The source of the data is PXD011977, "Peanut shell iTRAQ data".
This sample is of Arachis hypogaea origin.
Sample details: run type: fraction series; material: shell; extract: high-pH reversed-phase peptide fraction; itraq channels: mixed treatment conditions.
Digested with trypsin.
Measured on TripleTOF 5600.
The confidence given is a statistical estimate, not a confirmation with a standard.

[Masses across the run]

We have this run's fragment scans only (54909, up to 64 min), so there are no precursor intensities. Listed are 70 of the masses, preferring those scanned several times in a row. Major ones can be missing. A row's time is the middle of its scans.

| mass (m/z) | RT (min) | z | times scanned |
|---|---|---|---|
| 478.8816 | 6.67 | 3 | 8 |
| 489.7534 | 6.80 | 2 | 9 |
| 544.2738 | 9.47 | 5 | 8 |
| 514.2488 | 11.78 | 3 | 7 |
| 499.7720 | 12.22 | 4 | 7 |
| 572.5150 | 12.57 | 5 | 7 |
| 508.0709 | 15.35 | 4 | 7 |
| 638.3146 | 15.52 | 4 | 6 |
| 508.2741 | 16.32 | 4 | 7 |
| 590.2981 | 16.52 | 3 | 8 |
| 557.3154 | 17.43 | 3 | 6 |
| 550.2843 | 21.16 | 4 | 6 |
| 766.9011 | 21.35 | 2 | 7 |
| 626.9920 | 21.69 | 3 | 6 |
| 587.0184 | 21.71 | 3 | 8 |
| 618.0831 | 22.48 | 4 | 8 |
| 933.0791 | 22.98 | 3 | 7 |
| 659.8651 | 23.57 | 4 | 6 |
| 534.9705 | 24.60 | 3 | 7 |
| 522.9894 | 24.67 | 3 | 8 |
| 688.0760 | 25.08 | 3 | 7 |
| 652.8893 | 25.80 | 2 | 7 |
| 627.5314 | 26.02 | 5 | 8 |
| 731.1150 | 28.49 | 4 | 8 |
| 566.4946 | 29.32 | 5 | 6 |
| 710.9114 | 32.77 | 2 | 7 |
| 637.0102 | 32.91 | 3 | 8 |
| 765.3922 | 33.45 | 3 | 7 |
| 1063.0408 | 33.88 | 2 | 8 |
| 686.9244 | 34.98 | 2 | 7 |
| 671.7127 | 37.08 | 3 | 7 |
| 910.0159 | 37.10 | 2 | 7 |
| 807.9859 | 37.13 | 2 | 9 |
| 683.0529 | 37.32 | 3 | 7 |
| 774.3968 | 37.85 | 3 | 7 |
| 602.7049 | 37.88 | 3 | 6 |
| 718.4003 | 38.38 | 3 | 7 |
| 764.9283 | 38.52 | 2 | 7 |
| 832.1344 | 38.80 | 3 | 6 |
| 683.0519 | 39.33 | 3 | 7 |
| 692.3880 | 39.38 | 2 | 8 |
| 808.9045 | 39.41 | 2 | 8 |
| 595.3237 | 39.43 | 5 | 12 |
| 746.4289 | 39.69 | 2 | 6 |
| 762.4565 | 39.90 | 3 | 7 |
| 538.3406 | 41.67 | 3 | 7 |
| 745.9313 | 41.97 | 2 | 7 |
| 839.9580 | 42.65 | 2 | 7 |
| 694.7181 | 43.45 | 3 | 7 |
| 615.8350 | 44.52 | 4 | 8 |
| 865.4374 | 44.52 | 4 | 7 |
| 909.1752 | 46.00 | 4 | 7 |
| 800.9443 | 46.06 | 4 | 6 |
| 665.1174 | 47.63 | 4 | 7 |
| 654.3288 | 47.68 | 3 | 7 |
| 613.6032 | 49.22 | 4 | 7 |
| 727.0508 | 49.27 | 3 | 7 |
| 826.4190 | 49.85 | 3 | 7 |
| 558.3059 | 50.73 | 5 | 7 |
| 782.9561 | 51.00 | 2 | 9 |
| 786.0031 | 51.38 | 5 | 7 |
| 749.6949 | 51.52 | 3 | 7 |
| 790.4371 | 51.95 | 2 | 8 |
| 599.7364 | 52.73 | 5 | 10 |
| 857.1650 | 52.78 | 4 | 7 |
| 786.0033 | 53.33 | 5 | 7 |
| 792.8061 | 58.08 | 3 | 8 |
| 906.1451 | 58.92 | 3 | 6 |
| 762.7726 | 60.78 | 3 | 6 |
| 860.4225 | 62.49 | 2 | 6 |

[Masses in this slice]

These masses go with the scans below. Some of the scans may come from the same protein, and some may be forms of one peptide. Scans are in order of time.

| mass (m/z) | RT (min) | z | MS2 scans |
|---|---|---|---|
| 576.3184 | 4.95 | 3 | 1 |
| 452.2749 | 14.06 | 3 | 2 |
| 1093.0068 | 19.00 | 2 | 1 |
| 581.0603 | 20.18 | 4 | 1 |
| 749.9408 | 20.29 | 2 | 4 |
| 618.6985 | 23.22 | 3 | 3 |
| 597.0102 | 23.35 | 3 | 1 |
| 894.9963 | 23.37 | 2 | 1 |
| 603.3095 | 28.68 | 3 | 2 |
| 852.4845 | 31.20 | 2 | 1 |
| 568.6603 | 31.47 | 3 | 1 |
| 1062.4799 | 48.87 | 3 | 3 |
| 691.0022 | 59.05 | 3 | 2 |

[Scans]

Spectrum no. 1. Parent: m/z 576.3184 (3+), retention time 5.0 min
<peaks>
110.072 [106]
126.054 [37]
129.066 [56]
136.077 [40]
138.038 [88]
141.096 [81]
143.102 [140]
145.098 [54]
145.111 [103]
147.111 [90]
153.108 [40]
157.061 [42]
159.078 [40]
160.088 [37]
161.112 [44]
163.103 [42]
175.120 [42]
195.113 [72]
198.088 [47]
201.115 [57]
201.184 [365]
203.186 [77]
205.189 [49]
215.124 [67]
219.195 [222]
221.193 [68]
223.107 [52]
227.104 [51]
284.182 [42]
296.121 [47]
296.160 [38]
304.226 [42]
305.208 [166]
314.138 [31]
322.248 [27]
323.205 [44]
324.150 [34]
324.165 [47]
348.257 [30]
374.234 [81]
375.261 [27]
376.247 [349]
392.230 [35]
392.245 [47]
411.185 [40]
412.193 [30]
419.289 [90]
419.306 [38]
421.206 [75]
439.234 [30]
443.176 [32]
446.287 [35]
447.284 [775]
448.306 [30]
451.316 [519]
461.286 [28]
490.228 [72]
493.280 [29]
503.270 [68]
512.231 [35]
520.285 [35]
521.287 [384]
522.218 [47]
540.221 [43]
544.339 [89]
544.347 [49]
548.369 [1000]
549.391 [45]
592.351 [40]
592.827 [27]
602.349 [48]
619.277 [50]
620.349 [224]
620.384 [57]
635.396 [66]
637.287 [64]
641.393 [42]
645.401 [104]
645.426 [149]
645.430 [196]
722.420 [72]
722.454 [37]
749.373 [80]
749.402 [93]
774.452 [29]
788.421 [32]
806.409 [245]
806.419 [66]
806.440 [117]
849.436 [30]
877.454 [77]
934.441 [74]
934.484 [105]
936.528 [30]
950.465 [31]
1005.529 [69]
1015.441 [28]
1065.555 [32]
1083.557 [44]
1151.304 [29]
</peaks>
Peaks accounted for: 451.316 y1 +K[iTRAQ8plex]; 548.369 y2 +P; 635.396 y3 +S; 392.245 b1 +[iTRAQ8plex]-S; 521.287 b2 +E; 620.349 b3 +V; 749.402 b4 +E; 806.419 b5 +G; 877.454 b6 +A; 934.484 b7 +G; 1005.529 b8 +A; 503.270 b2-18; 602.349 b3-18; 788.421 b5-18; 592.351 a3
Likeliest peptide: [iTRAQ8plex]-SEVEGAGASSPK[iTRAQ8plex], fairly confident
From: Sugar phosphate transporter domain-containing protein (Ahy_A07g031362, A0A445C3L2)

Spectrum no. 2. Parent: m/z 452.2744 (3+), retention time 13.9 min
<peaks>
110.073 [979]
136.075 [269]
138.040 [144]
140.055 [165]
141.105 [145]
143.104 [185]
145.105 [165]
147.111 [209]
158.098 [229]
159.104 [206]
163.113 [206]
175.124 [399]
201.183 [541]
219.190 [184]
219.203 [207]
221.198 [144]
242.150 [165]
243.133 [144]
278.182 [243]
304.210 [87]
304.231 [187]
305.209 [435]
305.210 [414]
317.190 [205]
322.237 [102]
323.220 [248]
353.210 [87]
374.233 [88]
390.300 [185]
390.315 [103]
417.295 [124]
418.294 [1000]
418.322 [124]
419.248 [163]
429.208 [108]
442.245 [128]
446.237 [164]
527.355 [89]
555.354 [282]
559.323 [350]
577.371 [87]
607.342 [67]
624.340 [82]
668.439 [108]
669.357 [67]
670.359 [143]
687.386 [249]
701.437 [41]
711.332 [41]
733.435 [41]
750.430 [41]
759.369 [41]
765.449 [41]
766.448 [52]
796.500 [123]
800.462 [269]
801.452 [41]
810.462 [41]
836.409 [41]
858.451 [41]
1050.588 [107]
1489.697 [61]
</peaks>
Peaks accounted for: 317.190 y3 +AAR; 446.237 y4 +E; 559.323 y5 +I; 687.386 y6 +Q; 800.462 y7 +L; 418.294 b1 +[iTRAQ8plex]-L; 555.354 b2 +H; 278.182 b2^2; 668.439 b3 +L; 796.500 b4 +Q; 429.208 y4-17; 669.357 y6-18; 670.359 y6-17; 390.300 a1; 527.355 a2; 110.073 immonium H; 305.210 intact tag
Likeliest peptide: [iTRAQ8plex]-LHLQIEAAR, fairly confident
From: Hexosyltransferase (Ahy_B06g085213, A0A444YTU1)

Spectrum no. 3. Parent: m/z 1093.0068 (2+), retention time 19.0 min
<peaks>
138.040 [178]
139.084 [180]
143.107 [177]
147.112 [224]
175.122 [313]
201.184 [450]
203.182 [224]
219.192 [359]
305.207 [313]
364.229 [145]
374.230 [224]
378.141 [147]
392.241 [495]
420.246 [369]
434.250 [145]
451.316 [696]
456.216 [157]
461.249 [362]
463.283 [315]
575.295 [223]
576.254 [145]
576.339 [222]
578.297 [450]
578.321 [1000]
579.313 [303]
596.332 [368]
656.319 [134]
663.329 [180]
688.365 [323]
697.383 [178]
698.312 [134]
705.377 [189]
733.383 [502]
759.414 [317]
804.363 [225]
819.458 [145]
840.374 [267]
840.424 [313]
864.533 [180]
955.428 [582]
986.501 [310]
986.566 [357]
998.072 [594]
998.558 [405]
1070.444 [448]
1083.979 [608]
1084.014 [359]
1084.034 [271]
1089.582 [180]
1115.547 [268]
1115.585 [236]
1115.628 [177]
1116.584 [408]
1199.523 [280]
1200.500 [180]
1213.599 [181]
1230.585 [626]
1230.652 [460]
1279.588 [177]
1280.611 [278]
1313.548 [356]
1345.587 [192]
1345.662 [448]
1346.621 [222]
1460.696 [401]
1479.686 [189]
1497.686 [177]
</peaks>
Peaks accounted for: 175.122 y1 +R; 461.249 y4 +AQS; 575.295 y5 +N; 688.365 y6 +L; 759.414 y7 +A; 1115.585 y11; 1230.585 y12 +D; 804.363 y15^2 +FDD; 392.241 b1 +[iTRAQ8plex]-S; 463.283 b2 +A; 578.297 b3 +D; 955.428 b6 +FDD; 1070.444 b7 +D; 1199.523 b8 +E; 1313.548 b10 +GG; 1497.686 b12 +LA; 1213.599 y12-17; 1084.014 precursor-18^2
Likeliest peptide: [iTRAQ8plex]-SADFDDDEGGLALNAQSR, confident
From: RRM domain-containing protein (Ahy_B10g104299, A0A444X554)

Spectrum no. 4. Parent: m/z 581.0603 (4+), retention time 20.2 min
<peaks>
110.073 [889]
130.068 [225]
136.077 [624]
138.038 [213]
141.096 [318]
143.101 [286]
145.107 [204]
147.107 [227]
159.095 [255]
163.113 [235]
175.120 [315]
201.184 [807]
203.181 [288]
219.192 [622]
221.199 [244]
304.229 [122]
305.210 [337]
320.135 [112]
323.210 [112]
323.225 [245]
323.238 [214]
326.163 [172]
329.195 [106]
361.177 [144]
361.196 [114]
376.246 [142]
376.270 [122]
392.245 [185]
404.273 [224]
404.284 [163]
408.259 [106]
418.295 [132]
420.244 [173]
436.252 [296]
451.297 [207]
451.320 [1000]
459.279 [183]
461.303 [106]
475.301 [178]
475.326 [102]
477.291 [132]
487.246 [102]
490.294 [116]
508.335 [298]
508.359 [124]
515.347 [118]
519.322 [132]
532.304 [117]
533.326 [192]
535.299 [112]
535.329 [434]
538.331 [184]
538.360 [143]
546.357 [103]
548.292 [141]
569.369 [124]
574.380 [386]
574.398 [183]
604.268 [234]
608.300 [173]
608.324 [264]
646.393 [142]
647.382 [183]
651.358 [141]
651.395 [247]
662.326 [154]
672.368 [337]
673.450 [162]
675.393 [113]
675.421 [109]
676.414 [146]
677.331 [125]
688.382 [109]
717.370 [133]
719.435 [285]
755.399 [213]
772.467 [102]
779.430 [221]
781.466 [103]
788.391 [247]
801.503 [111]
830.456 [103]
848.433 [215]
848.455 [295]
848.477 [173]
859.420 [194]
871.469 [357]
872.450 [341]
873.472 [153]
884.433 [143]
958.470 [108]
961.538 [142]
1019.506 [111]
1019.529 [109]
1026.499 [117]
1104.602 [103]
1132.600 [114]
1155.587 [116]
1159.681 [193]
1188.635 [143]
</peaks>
Peaks accounted for: 451.320 y1 +K[iTRAQ8plex]; 538.360 y2 +S; 675.421 y3 +H; 772.467 y4 +P; 1188.635 y7 +WTE; 651.358 y8^2 +I; 436.252 b1 +[iTRAQ8plex]-M; 535.329 b2 +V; 672.368 b3 +H; 872.450 b5 +AE; 1019.529 b6 +F; 1132.600 b7 +I; 408.259 a1; 110.073 immonium H
Likeliest peptide: [iTRAQ8plex]-MVHAEFIWTEPHSK[iTRAQ8plex] via the M+1 peak, confident
From: 60S ribosomal export protein NMD3 (Ahy_B03g062945, A0A444ZVS1)

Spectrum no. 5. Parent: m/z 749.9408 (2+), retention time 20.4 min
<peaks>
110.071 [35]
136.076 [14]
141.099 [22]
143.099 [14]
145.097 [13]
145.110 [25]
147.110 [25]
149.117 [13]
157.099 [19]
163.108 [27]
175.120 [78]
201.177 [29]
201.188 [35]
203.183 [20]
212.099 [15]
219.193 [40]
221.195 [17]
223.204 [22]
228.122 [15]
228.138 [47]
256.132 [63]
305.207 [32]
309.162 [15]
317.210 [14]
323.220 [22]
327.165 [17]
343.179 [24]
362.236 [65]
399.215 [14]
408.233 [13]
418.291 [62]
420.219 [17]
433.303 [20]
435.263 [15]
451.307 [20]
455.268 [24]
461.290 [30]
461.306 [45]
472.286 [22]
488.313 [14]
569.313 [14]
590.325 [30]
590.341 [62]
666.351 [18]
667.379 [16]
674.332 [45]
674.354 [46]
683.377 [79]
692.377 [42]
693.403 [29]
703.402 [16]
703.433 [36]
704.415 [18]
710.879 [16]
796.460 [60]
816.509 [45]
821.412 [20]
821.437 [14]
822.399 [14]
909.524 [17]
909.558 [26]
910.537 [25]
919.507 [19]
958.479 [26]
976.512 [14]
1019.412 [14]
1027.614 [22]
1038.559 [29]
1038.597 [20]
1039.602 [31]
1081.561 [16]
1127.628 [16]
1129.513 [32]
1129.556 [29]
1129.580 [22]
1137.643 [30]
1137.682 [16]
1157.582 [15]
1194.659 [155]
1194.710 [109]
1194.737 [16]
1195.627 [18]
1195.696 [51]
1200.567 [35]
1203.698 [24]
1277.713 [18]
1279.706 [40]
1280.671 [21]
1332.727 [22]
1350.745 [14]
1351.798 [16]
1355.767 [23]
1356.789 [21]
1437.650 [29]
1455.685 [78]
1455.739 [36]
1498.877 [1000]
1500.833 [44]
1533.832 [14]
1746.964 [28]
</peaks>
Peaks accounted for: 175.120 y1 +R; 472.286 y4 +PVT; 683.377 y6 +PN; 796.460 y7 +I; 909.558 y8 +I; 1038.597 y9 +E; 1137.682 y10 +V; 362.236 b1 +[iTRAQ8plex]-G; 461.306 b2 +V; 590.341 b3 +E; 703.433 b4 +I; 816.509 b5 +I; 1027.614 b7 +PN; 455.268 y4-17; 569.313 y5-17; 666.351 y6-17; 433.303 a2
Likeliest peptide: [iTRAQ8plex]-GVEIIPNPVTR, confident
From: MD-2-related lipid-recognition domain-containing protein (Ahy_A02g005736, A0A445E7M7)

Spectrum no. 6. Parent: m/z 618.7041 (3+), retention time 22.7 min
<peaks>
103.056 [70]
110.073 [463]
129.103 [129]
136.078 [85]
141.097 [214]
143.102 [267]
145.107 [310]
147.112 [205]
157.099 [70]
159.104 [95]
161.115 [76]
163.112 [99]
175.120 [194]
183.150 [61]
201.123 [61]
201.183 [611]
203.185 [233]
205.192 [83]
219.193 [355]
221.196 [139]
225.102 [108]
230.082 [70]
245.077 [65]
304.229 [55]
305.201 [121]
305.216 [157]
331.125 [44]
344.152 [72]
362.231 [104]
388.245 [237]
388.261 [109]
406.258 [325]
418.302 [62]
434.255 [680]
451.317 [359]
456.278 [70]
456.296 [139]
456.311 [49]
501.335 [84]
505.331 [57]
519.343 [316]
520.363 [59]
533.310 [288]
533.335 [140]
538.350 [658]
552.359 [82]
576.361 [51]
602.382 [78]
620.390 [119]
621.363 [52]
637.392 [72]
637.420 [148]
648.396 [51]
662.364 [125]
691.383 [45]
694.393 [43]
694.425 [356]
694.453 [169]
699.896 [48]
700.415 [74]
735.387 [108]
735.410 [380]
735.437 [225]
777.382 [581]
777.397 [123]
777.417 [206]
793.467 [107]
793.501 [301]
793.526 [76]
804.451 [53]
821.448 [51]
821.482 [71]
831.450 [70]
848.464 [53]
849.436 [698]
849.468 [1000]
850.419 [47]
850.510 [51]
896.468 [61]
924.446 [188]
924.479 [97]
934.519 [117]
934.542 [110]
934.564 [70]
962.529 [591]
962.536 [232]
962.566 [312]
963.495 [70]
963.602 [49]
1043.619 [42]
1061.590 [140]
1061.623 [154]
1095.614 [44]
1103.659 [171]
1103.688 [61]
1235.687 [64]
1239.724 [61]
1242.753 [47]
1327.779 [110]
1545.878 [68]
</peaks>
Peaks accounted for: 451.317 y1 +K[iTRAQ8plex]; 538.350 y2 +S; 637.420 y3 +V; 694.453 y4 +G; 793.501 y5 +V; 406.258 b1 +[iTRAQ8plex]-T; 519.343 b2 +L; 620.390 b3 +T; 735.410 b4 +D; 849.468 b5 +N; 962.536 b6 +L; 1061.623 b7 +V; 388.245 y5-18^2; 501.335 b2-18; 602.382 b3-18; 831.450 b5-18; 1043.619 b7-18; 934.542 a6; 331.125 int TDN
Likeliest peptide: [iTRAQ8plex]-TLTDNLVVGVSK[iTRAQ8plex], confident
From: Large ribosomal subunit protein uL6c (Ahy_B02g060422, A0A445AIG8)

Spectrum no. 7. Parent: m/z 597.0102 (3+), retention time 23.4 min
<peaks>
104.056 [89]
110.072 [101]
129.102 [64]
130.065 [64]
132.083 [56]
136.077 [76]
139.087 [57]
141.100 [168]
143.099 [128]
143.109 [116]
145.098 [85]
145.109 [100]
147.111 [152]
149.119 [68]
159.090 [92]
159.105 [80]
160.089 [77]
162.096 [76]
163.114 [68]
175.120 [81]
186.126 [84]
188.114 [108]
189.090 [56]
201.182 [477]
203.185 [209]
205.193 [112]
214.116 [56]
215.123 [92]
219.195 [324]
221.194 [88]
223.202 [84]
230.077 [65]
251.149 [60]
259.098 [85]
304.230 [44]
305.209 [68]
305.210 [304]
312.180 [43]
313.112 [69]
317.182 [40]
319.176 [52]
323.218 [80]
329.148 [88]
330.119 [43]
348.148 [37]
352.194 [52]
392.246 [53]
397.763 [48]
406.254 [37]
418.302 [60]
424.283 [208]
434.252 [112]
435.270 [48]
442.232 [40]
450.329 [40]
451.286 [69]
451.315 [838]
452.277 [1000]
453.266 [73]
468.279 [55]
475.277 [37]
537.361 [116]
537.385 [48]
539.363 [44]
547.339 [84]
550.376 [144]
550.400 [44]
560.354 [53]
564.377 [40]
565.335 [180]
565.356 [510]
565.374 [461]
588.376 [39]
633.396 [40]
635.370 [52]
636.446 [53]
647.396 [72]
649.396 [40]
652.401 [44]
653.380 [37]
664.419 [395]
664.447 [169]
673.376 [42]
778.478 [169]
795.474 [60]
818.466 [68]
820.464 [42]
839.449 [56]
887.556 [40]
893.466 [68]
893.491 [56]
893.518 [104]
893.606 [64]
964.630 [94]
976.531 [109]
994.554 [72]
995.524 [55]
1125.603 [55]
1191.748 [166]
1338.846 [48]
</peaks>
Peaks accounted for: 451.315 y1 +K[iTRAQ8plex]; 550.376 y2 +V; 664.419 y3 +N; 795.474 y4 +M; 452.277 b1 +[iTRAQ8plex]-F; 565.356 b2 +I; 778.478 b4 +VN; 893.491 b5 +D; 994.554 b6 +T; 1125.603 b7 +M; 647.396 y3-17; 976.531 b6-18; 424.283 a1; 537.361 a2; 636.446 a3; 305.210 intact tag
Likeliest peptide: [iTRAQ8plex]-FIVNDTMNVK[iTRAQ8plex], fairly confident
From: Elongation factor Ts, mitochondrial (EFTS, A0A444YYV6)

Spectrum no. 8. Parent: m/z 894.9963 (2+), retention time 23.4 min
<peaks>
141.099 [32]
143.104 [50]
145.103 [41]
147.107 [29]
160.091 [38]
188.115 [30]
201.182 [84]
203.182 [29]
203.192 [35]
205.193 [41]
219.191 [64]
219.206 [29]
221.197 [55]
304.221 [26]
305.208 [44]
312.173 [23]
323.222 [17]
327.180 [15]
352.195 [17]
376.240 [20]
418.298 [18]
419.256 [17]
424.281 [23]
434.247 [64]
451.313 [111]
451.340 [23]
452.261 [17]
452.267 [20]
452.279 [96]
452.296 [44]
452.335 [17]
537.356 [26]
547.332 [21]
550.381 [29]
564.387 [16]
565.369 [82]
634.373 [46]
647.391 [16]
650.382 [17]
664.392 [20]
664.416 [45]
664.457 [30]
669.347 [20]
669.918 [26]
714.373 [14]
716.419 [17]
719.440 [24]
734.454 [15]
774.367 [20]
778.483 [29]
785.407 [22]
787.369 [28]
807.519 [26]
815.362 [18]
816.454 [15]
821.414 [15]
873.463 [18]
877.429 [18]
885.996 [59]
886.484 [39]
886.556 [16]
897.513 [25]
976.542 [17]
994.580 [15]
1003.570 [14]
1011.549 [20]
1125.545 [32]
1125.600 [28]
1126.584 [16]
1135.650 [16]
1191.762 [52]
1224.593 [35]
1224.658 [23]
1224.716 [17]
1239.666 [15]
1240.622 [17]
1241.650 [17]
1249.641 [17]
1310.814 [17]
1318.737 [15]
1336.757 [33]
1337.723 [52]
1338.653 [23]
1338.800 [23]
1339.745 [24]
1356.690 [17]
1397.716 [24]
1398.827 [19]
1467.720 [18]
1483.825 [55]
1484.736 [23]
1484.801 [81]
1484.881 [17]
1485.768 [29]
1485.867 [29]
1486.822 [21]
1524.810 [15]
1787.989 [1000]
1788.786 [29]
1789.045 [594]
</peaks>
Same neutral mass as scan 7, in a different charge state and at about the same time. The peaks in common include scan 7's b1, b2, b4, b7, y1, y2 and y3.
Peaks accounted for: 451.313 y1 +K[iTRAQ8plex]; 550.381 y2 +V; 664.416 y3 +N; 1011.549 y6 +DTM; 1224.658 y8 +VN; 1337.723 y9 +I; 452.279 b1 +[iTRAQ8plex]-F; 565.369 b2 +I; 778.483 b4 +VN; 1125.600 b7 +DTM; 647.391 y3-17; 976.542 b6-18; 424.281 a1; 885.996 precursor-18^2; 886.484 precursor-17^2
Likeliest peptide: [iTRAQ8plex]-FIVNDTMNVK[iTRAQ8plex], fairly confident
From: Elongation factor Ts, mitochondrial (EFTS, A0A444YYV6)

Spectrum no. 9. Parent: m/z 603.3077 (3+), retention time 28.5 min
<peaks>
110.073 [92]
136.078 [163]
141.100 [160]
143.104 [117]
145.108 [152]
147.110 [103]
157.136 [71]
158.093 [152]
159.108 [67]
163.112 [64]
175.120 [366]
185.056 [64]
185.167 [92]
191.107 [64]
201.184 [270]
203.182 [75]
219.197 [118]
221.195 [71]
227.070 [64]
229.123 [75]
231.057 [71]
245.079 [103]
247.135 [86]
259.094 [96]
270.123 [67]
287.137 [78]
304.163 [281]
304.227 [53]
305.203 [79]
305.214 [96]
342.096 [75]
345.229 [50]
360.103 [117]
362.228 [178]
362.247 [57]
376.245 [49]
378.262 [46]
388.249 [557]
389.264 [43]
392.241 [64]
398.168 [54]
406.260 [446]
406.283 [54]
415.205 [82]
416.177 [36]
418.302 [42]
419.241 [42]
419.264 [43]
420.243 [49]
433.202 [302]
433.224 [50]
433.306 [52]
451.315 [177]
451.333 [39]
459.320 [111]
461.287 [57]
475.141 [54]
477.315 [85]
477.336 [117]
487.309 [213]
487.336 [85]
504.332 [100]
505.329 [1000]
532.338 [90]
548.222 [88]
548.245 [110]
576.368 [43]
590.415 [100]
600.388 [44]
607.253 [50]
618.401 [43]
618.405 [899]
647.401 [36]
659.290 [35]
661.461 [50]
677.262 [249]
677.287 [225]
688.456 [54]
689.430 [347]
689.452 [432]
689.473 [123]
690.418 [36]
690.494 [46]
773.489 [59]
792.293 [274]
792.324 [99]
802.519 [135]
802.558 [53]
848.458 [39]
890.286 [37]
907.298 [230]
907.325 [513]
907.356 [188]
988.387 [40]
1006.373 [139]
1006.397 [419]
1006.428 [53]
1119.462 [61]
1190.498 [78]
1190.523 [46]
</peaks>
Peaks accounted for: 175.120 y1 +R; 304.163 y2 +E; 433.202 y3 +E; 548.222 y4 +D; 677.262 y5 +E; 792.293 y6 +D; 907.325 y7 +D; 1006.397 y8 +V; 1119.462 y9 +I; 1190.523 y10 +A; 406.260 b1 +[iTRAQ8plex]-T; 505.329 b2 +V; 618.405 b3 +L; 689.452 b4 +A; 802.519 b5 +I; 158.093 y1-17; 287.137 y2-17; 416.177 y3-17; 890.286 y7-17; 988.387 y8-18; 487.309 b2-18; 378.262 a1; 477.336 a2; 590.415 a3; 245.079 int DE; 259.094 int EE; 360.103 int DDE; 305.214 intact tag
Likeliest peptide: [iTRAQ8plex]-TVLAIVDDEDEER, confident
From: Thioredoxin domain-containing protein (Ahy_B01g052327, A0A445APB3)

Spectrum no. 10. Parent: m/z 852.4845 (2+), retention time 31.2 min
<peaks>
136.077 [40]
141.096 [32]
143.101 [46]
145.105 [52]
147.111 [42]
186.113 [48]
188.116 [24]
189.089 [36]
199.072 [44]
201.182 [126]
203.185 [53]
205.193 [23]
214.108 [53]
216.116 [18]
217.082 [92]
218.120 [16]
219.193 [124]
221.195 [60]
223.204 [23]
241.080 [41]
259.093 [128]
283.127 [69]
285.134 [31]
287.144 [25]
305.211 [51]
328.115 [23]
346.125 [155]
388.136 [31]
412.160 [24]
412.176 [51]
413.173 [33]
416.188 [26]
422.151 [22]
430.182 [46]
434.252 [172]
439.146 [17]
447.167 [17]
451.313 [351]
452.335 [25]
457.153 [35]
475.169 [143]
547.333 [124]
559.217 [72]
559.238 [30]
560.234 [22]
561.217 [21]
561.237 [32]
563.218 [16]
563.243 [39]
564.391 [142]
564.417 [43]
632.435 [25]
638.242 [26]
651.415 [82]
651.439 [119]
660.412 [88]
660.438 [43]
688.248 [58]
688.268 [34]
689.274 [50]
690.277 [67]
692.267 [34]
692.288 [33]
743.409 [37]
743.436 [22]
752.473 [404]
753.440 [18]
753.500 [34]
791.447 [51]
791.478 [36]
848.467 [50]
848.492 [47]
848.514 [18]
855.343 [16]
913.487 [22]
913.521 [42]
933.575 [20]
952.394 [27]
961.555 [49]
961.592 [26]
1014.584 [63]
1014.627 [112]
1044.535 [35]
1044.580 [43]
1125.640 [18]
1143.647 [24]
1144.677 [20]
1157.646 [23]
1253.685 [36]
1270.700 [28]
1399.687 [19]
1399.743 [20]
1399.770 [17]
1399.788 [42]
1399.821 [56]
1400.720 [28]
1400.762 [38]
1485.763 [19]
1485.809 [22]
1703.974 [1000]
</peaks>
Peaks accounted for: 451.313 y1 +K[iTRAQ8plex]; 743.436 y3 +YE; 913.521 y5 +GI; 1044.580 y6 +M; 1157.646 y7 +L; 434.252 b1 +[iTRAQ8plex]-E; 547.333 b2 +L; 660.412 b3 +L; 791.478 b4 +M; 848.492 b5 +G; 961.555 b6 +I; 1253.685 b8 +YE; 632.435 a3; 1703.974 precursor; 136.077 immonium Y; 305.211 intact tag
Likeliest peptide: [iTRAQ8plex]-ELLMGIYEK[iTRAQ8plex], confident
From: RNA helicase (Ahy_B04g071986, A0A444ZM60)

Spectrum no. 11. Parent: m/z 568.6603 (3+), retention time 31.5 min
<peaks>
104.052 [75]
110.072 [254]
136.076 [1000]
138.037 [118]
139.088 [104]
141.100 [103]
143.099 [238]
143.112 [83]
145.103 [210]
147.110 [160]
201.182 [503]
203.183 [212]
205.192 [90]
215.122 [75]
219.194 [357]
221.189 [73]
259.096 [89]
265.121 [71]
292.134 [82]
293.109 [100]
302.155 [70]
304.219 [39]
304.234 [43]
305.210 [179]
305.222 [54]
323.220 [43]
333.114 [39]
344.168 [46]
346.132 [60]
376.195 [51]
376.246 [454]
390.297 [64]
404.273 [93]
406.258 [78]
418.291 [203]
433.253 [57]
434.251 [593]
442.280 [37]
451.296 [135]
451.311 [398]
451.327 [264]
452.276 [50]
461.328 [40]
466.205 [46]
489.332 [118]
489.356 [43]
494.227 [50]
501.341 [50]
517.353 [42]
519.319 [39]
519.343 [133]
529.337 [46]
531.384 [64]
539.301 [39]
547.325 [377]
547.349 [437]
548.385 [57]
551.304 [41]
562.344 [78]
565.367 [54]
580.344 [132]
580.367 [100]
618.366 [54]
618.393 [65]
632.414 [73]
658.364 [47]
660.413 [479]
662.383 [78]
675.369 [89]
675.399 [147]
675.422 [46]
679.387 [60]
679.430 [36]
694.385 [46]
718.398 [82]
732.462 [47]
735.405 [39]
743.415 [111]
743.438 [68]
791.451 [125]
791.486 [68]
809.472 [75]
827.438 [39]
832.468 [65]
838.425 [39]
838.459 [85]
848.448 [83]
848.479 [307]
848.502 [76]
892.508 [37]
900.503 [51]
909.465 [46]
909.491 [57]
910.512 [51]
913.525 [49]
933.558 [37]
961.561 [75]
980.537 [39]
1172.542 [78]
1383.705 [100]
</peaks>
Same neutral mass as scan 10, in a different charge state and at about the same time. The peaks in common include that scan's b1, b3, b5, b6, y1 and y5.
Peaks accounted for: 451.311 y1 +K[iTRAQ8plex]; 580.367 y2 +E; 743.415 y3 +Y; 913.525 y5 +GI; 434.251 b1 +[iTRAQ8plex]-E; 547.349 b2 +L; 660.413 b3 +L; 791.451 b4 +M; 848.479 b5 +G; 961.561 b6 +I; 562.344 y2-18; 529.337 b2-18; 406.258 a1; 519.343 a2; 632.414 a3; 104.052 immonium M; 136.076 immonium Y; 305.210 intact tag
Likeliest peptide: [iTRAQ8plex]-ELLMGIYEK[iTRAQ8plex], confident
From: RNA helicase (Ahy_B04g071986, A0A444ZM60)

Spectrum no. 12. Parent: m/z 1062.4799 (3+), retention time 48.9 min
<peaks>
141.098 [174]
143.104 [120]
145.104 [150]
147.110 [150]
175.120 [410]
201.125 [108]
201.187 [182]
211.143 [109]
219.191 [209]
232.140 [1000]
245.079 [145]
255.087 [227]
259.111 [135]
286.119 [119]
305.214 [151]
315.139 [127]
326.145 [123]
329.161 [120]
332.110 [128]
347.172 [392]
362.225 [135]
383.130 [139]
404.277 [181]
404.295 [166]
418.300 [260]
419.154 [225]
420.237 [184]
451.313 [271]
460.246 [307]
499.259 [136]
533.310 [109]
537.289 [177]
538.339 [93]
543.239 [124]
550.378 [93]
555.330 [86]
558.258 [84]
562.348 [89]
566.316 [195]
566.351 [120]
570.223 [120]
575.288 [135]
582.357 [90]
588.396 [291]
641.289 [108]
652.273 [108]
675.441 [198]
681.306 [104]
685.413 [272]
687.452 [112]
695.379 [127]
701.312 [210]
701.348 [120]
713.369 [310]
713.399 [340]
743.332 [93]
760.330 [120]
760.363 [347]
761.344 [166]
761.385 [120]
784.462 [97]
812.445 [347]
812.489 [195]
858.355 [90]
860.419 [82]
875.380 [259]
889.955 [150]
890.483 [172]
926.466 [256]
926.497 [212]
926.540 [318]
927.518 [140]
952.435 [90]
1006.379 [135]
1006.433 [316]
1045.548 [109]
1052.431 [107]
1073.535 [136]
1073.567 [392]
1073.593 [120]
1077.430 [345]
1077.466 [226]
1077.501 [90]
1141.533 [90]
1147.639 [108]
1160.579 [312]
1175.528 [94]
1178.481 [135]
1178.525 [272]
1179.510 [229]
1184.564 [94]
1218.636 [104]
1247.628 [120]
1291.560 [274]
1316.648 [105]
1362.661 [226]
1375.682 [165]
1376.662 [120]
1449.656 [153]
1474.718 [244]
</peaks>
Peaks accounted for: 175.120 y1 +R; 232.140 y2 +G; 347.172 y3 +N[Deamidated]; 460.246 y4 +L; 575.288 y5 +D; 760.363 y7 +GQ; 875.380 y8 +D; 1006.433 y9 +M; 1077.466 y10 +A; 1178.525 y11 +T; 1449.656 y14 +SAL; 566.316 b3 +[iTRAQ8plex]-GFG; 713.399 b4 +F; 812.445 b5 +V; 926.497 b6 +N; 1073.567 b7 +F; 1247.628 b9 +SS; 1362.661 b10 +D; 558.258 y5-17; 743.332 y7-17; 858.355 y8-17; 760.330 y15-17^2; 695.379 b4-18; 538.339 a3; 784.462 a5; 332.110 int SDE; 305.214 intact tag
Likeliest peptide: [iTRAQ8plex]-GFGFVNFSSDESASSALTAMDGQDLN[Deamidated]GR, confident
From: RRM domain-containing protein (Ahy_B06g082323, A0A444YN73)

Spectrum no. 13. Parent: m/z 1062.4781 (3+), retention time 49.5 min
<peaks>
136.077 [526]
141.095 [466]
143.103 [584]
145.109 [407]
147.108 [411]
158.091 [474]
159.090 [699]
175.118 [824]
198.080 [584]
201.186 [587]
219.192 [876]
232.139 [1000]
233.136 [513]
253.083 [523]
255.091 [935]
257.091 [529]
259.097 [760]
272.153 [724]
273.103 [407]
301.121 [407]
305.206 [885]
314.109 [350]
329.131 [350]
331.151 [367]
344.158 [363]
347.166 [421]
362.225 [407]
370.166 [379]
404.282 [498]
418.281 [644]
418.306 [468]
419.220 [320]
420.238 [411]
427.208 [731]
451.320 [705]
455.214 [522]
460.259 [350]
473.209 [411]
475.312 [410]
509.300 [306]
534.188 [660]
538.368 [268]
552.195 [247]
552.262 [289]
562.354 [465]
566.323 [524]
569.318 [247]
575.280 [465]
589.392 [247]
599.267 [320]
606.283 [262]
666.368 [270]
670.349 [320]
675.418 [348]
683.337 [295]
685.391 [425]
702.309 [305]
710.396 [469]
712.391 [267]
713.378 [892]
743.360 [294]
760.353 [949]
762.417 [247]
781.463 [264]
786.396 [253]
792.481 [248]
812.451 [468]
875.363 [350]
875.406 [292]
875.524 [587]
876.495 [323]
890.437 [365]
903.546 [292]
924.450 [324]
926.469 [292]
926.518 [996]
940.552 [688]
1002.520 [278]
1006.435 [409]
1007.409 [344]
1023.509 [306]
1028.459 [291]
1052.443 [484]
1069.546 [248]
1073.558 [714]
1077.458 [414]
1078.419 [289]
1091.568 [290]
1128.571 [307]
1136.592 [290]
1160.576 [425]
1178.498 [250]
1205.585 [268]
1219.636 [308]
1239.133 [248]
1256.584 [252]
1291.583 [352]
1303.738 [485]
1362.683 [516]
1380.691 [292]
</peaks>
Same precursor as scan 12. Recurring here: scan 12's y1, y2, y3, y4, y5, y7, y9 and y10.
Peaks accounted for: 175.118 y1 +R; 232.139 y2 +G; 347.166 y3 +N[Deamidated]; 460.259 y4 +L; 575.280 y5 +D; 760.353 y7 +GQ; 1006.435 y9 +MD; 1077.458 y10 +A; 1178.498 y11 +T; 1291.583 y12 +L; 509.300 b2 +[iTRAQ8plex]-GF; 566.323 b3 +G; 713.378 b4 +F; 812.451 b5 +V; 926.518 b6 +N; 1073.558 b7 +F; 1362.683 b10 +SSD; 158.091 y1-17; 685.391 a4
Likeliest peptide: [iTRAQ8plex]-GFGFVNFSSDESASSALTAMDGQDLN[Deamidated]GR, confident
From: RRM domain-containing protein (Ahy_B06g082323, A0A444YN73)

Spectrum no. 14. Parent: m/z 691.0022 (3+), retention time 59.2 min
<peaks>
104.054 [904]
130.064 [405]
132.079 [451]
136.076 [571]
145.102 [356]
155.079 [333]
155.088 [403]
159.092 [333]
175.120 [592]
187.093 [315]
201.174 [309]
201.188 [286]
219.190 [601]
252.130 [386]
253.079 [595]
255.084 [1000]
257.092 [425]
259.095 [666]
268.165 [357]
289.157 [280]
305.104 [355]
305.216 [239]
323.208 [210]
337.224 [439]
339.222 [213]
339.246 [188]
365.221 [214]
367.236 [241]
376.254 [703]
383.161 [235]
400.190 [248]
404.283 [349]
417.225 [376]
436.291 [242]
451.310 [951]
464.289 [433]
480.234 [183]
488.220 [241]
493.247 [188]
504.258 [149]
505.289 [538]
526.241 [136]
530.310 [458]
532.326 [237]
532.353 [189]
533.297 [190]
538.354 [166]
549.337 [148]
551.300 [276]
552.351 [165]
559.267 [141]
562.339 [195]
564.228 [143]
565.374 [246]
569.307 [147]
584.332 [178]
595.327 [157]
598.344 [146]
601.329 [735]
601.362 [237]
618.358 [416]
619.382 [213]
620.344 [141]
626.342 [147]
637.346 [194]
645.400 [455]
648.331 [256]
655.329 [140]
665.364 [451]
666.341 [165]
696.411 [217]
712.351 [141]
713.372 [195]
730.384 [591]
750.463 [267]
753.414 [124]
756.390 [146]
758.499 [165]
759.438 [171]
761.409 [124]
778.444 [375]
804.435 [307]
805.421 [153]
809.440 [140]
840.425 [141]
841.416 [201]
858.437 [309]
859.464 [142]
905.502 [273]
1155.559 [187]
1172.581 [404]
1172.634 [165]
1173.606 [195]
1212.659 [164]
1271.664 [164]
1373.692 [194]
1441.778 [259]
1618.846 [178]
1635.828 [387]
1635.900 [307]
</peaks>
Peaks accounted for: 175.120 y1 +R; 289.157 y2 +N; 417.225 y3 +Q; 530.310 y4 +L; 730.384 y6 +EA; 858.437 y7 +Q; 1172.581 y10 +SNL; 1271.664 y11 +V; 1441.778 y13 +GL; 1635.900 y15 +PP; 305.104 b2 +[Acetyl]-MM; 400.190 y3-17; 713.372 y6-17; 840.425 y7-18; 841.416 y7-17; 1155.559 y10-17; 761.409 y14-17^2; 1618.846 y15-17; 809.440 y15-18^2; 268.165 int PGL; 365.221 int PPGL; 367.236 int PGLV; 464.289 int PPGLV; 104.054 immonium M
Likeliest peptide: [Acetyl]-MMMPPGLVSNLQEALQNR, confident
From: Survival protein SurE-like phosphatase/nucleotidase domain-containing protein (Ahy_B08g094366, A0A444Y8Y9)

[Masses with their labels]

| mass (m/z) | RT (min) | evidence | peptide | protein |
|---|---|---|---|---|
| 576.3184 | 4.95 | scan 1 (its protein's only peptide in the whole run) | [iTRAQ8plex]-SEVEGAGASSPK[iTRAQ8plex] | Sugar phosphate transporter domain-containing protein (A0A445C3L2) (rests on one peptide) |
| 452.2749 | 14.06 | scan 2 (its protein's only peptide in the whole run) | [iTRAQ8plex]-LHLQIEAAR | Hexosyltransferase (A0A444YTU1) (rests on one peptide) |
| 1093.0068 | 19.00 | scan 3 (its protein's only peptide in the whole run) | [iTRAQ8plex]-SADFDDDEGGLALNAQSR | RRM domain-containing protein (A0A444X554) (rests on one peptide) |
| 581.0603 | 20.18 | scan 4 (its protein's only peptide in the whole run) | [iTRAQ8plex]-MVHAEFIWTEPHSK[iTRAQ8plex] via the M+1 peak | 60S ribosomal export protein NMD3 (A0A444ZVS1) (rests on one peptide) |
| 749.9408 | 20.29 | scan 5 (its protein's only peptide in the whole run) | [iTRAQ8plex]-GVEIIPNPVTR | MD-2-related lipid-recognition domain-containing protein (A0A445E7M7) (rests on one peptide) |
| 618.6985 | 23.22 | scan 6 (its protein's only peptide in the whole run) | [iTRAQ8plex]-TLTDNLVVGVSK[iTRAQ8plex] | Large ribosomal subunit protein uL6c (A0A445AIG8) (rests on one peptide) |
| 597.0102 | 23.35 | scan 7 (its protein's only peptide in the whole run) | [iTRAQ8plex]-FIVNDTMNVK[iTRAQ8plex] | EFTS (rests on one peptide) |
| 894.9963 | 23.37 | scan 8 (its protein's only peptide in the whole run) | [iTRAQ8plex]-FIVNDTMNVK[iTRAQ8plex] | EFTS (rests on one peptide) |
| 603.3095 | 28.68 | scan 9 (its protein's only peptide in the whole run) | [iTRAQ8plex]-TVLAIVDDEDEER | Thioredoxin domain-containing protein (A0A445APB3) (rests on one peptide) |
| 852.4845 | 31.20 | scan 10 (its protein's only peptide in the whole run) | [iTRAQ8plex]-ELLMGIYEK[iTRAQ8plex] | RNA helicase (A0A444ZM60) (rests on one peptide) |
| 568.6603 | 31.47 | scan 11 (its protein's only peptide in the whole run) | [iTRAQ8plex]-ELLMGIYEK[iTRAQ8plex] | RNA helicase (A0A444ZM60) (rests on one peptide) |
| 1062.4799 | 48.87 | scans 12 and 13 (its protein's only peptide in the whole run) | [iTRAQ8plex]-GFGFVNFSSDESASSALTAMDGQDLN[Deamidated]GR | RRM domain-containing protein (A0A444YN73) (rests on one peptide) |
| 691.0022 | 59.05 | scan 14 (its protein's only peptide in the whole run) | [Acetyl]-MMMPPGLVSNLQEALQNR | Survival protein SurE-like phosphatase/nucleotidase domain-containing protein (A0A444Y8Y9) (rests on one peptide) |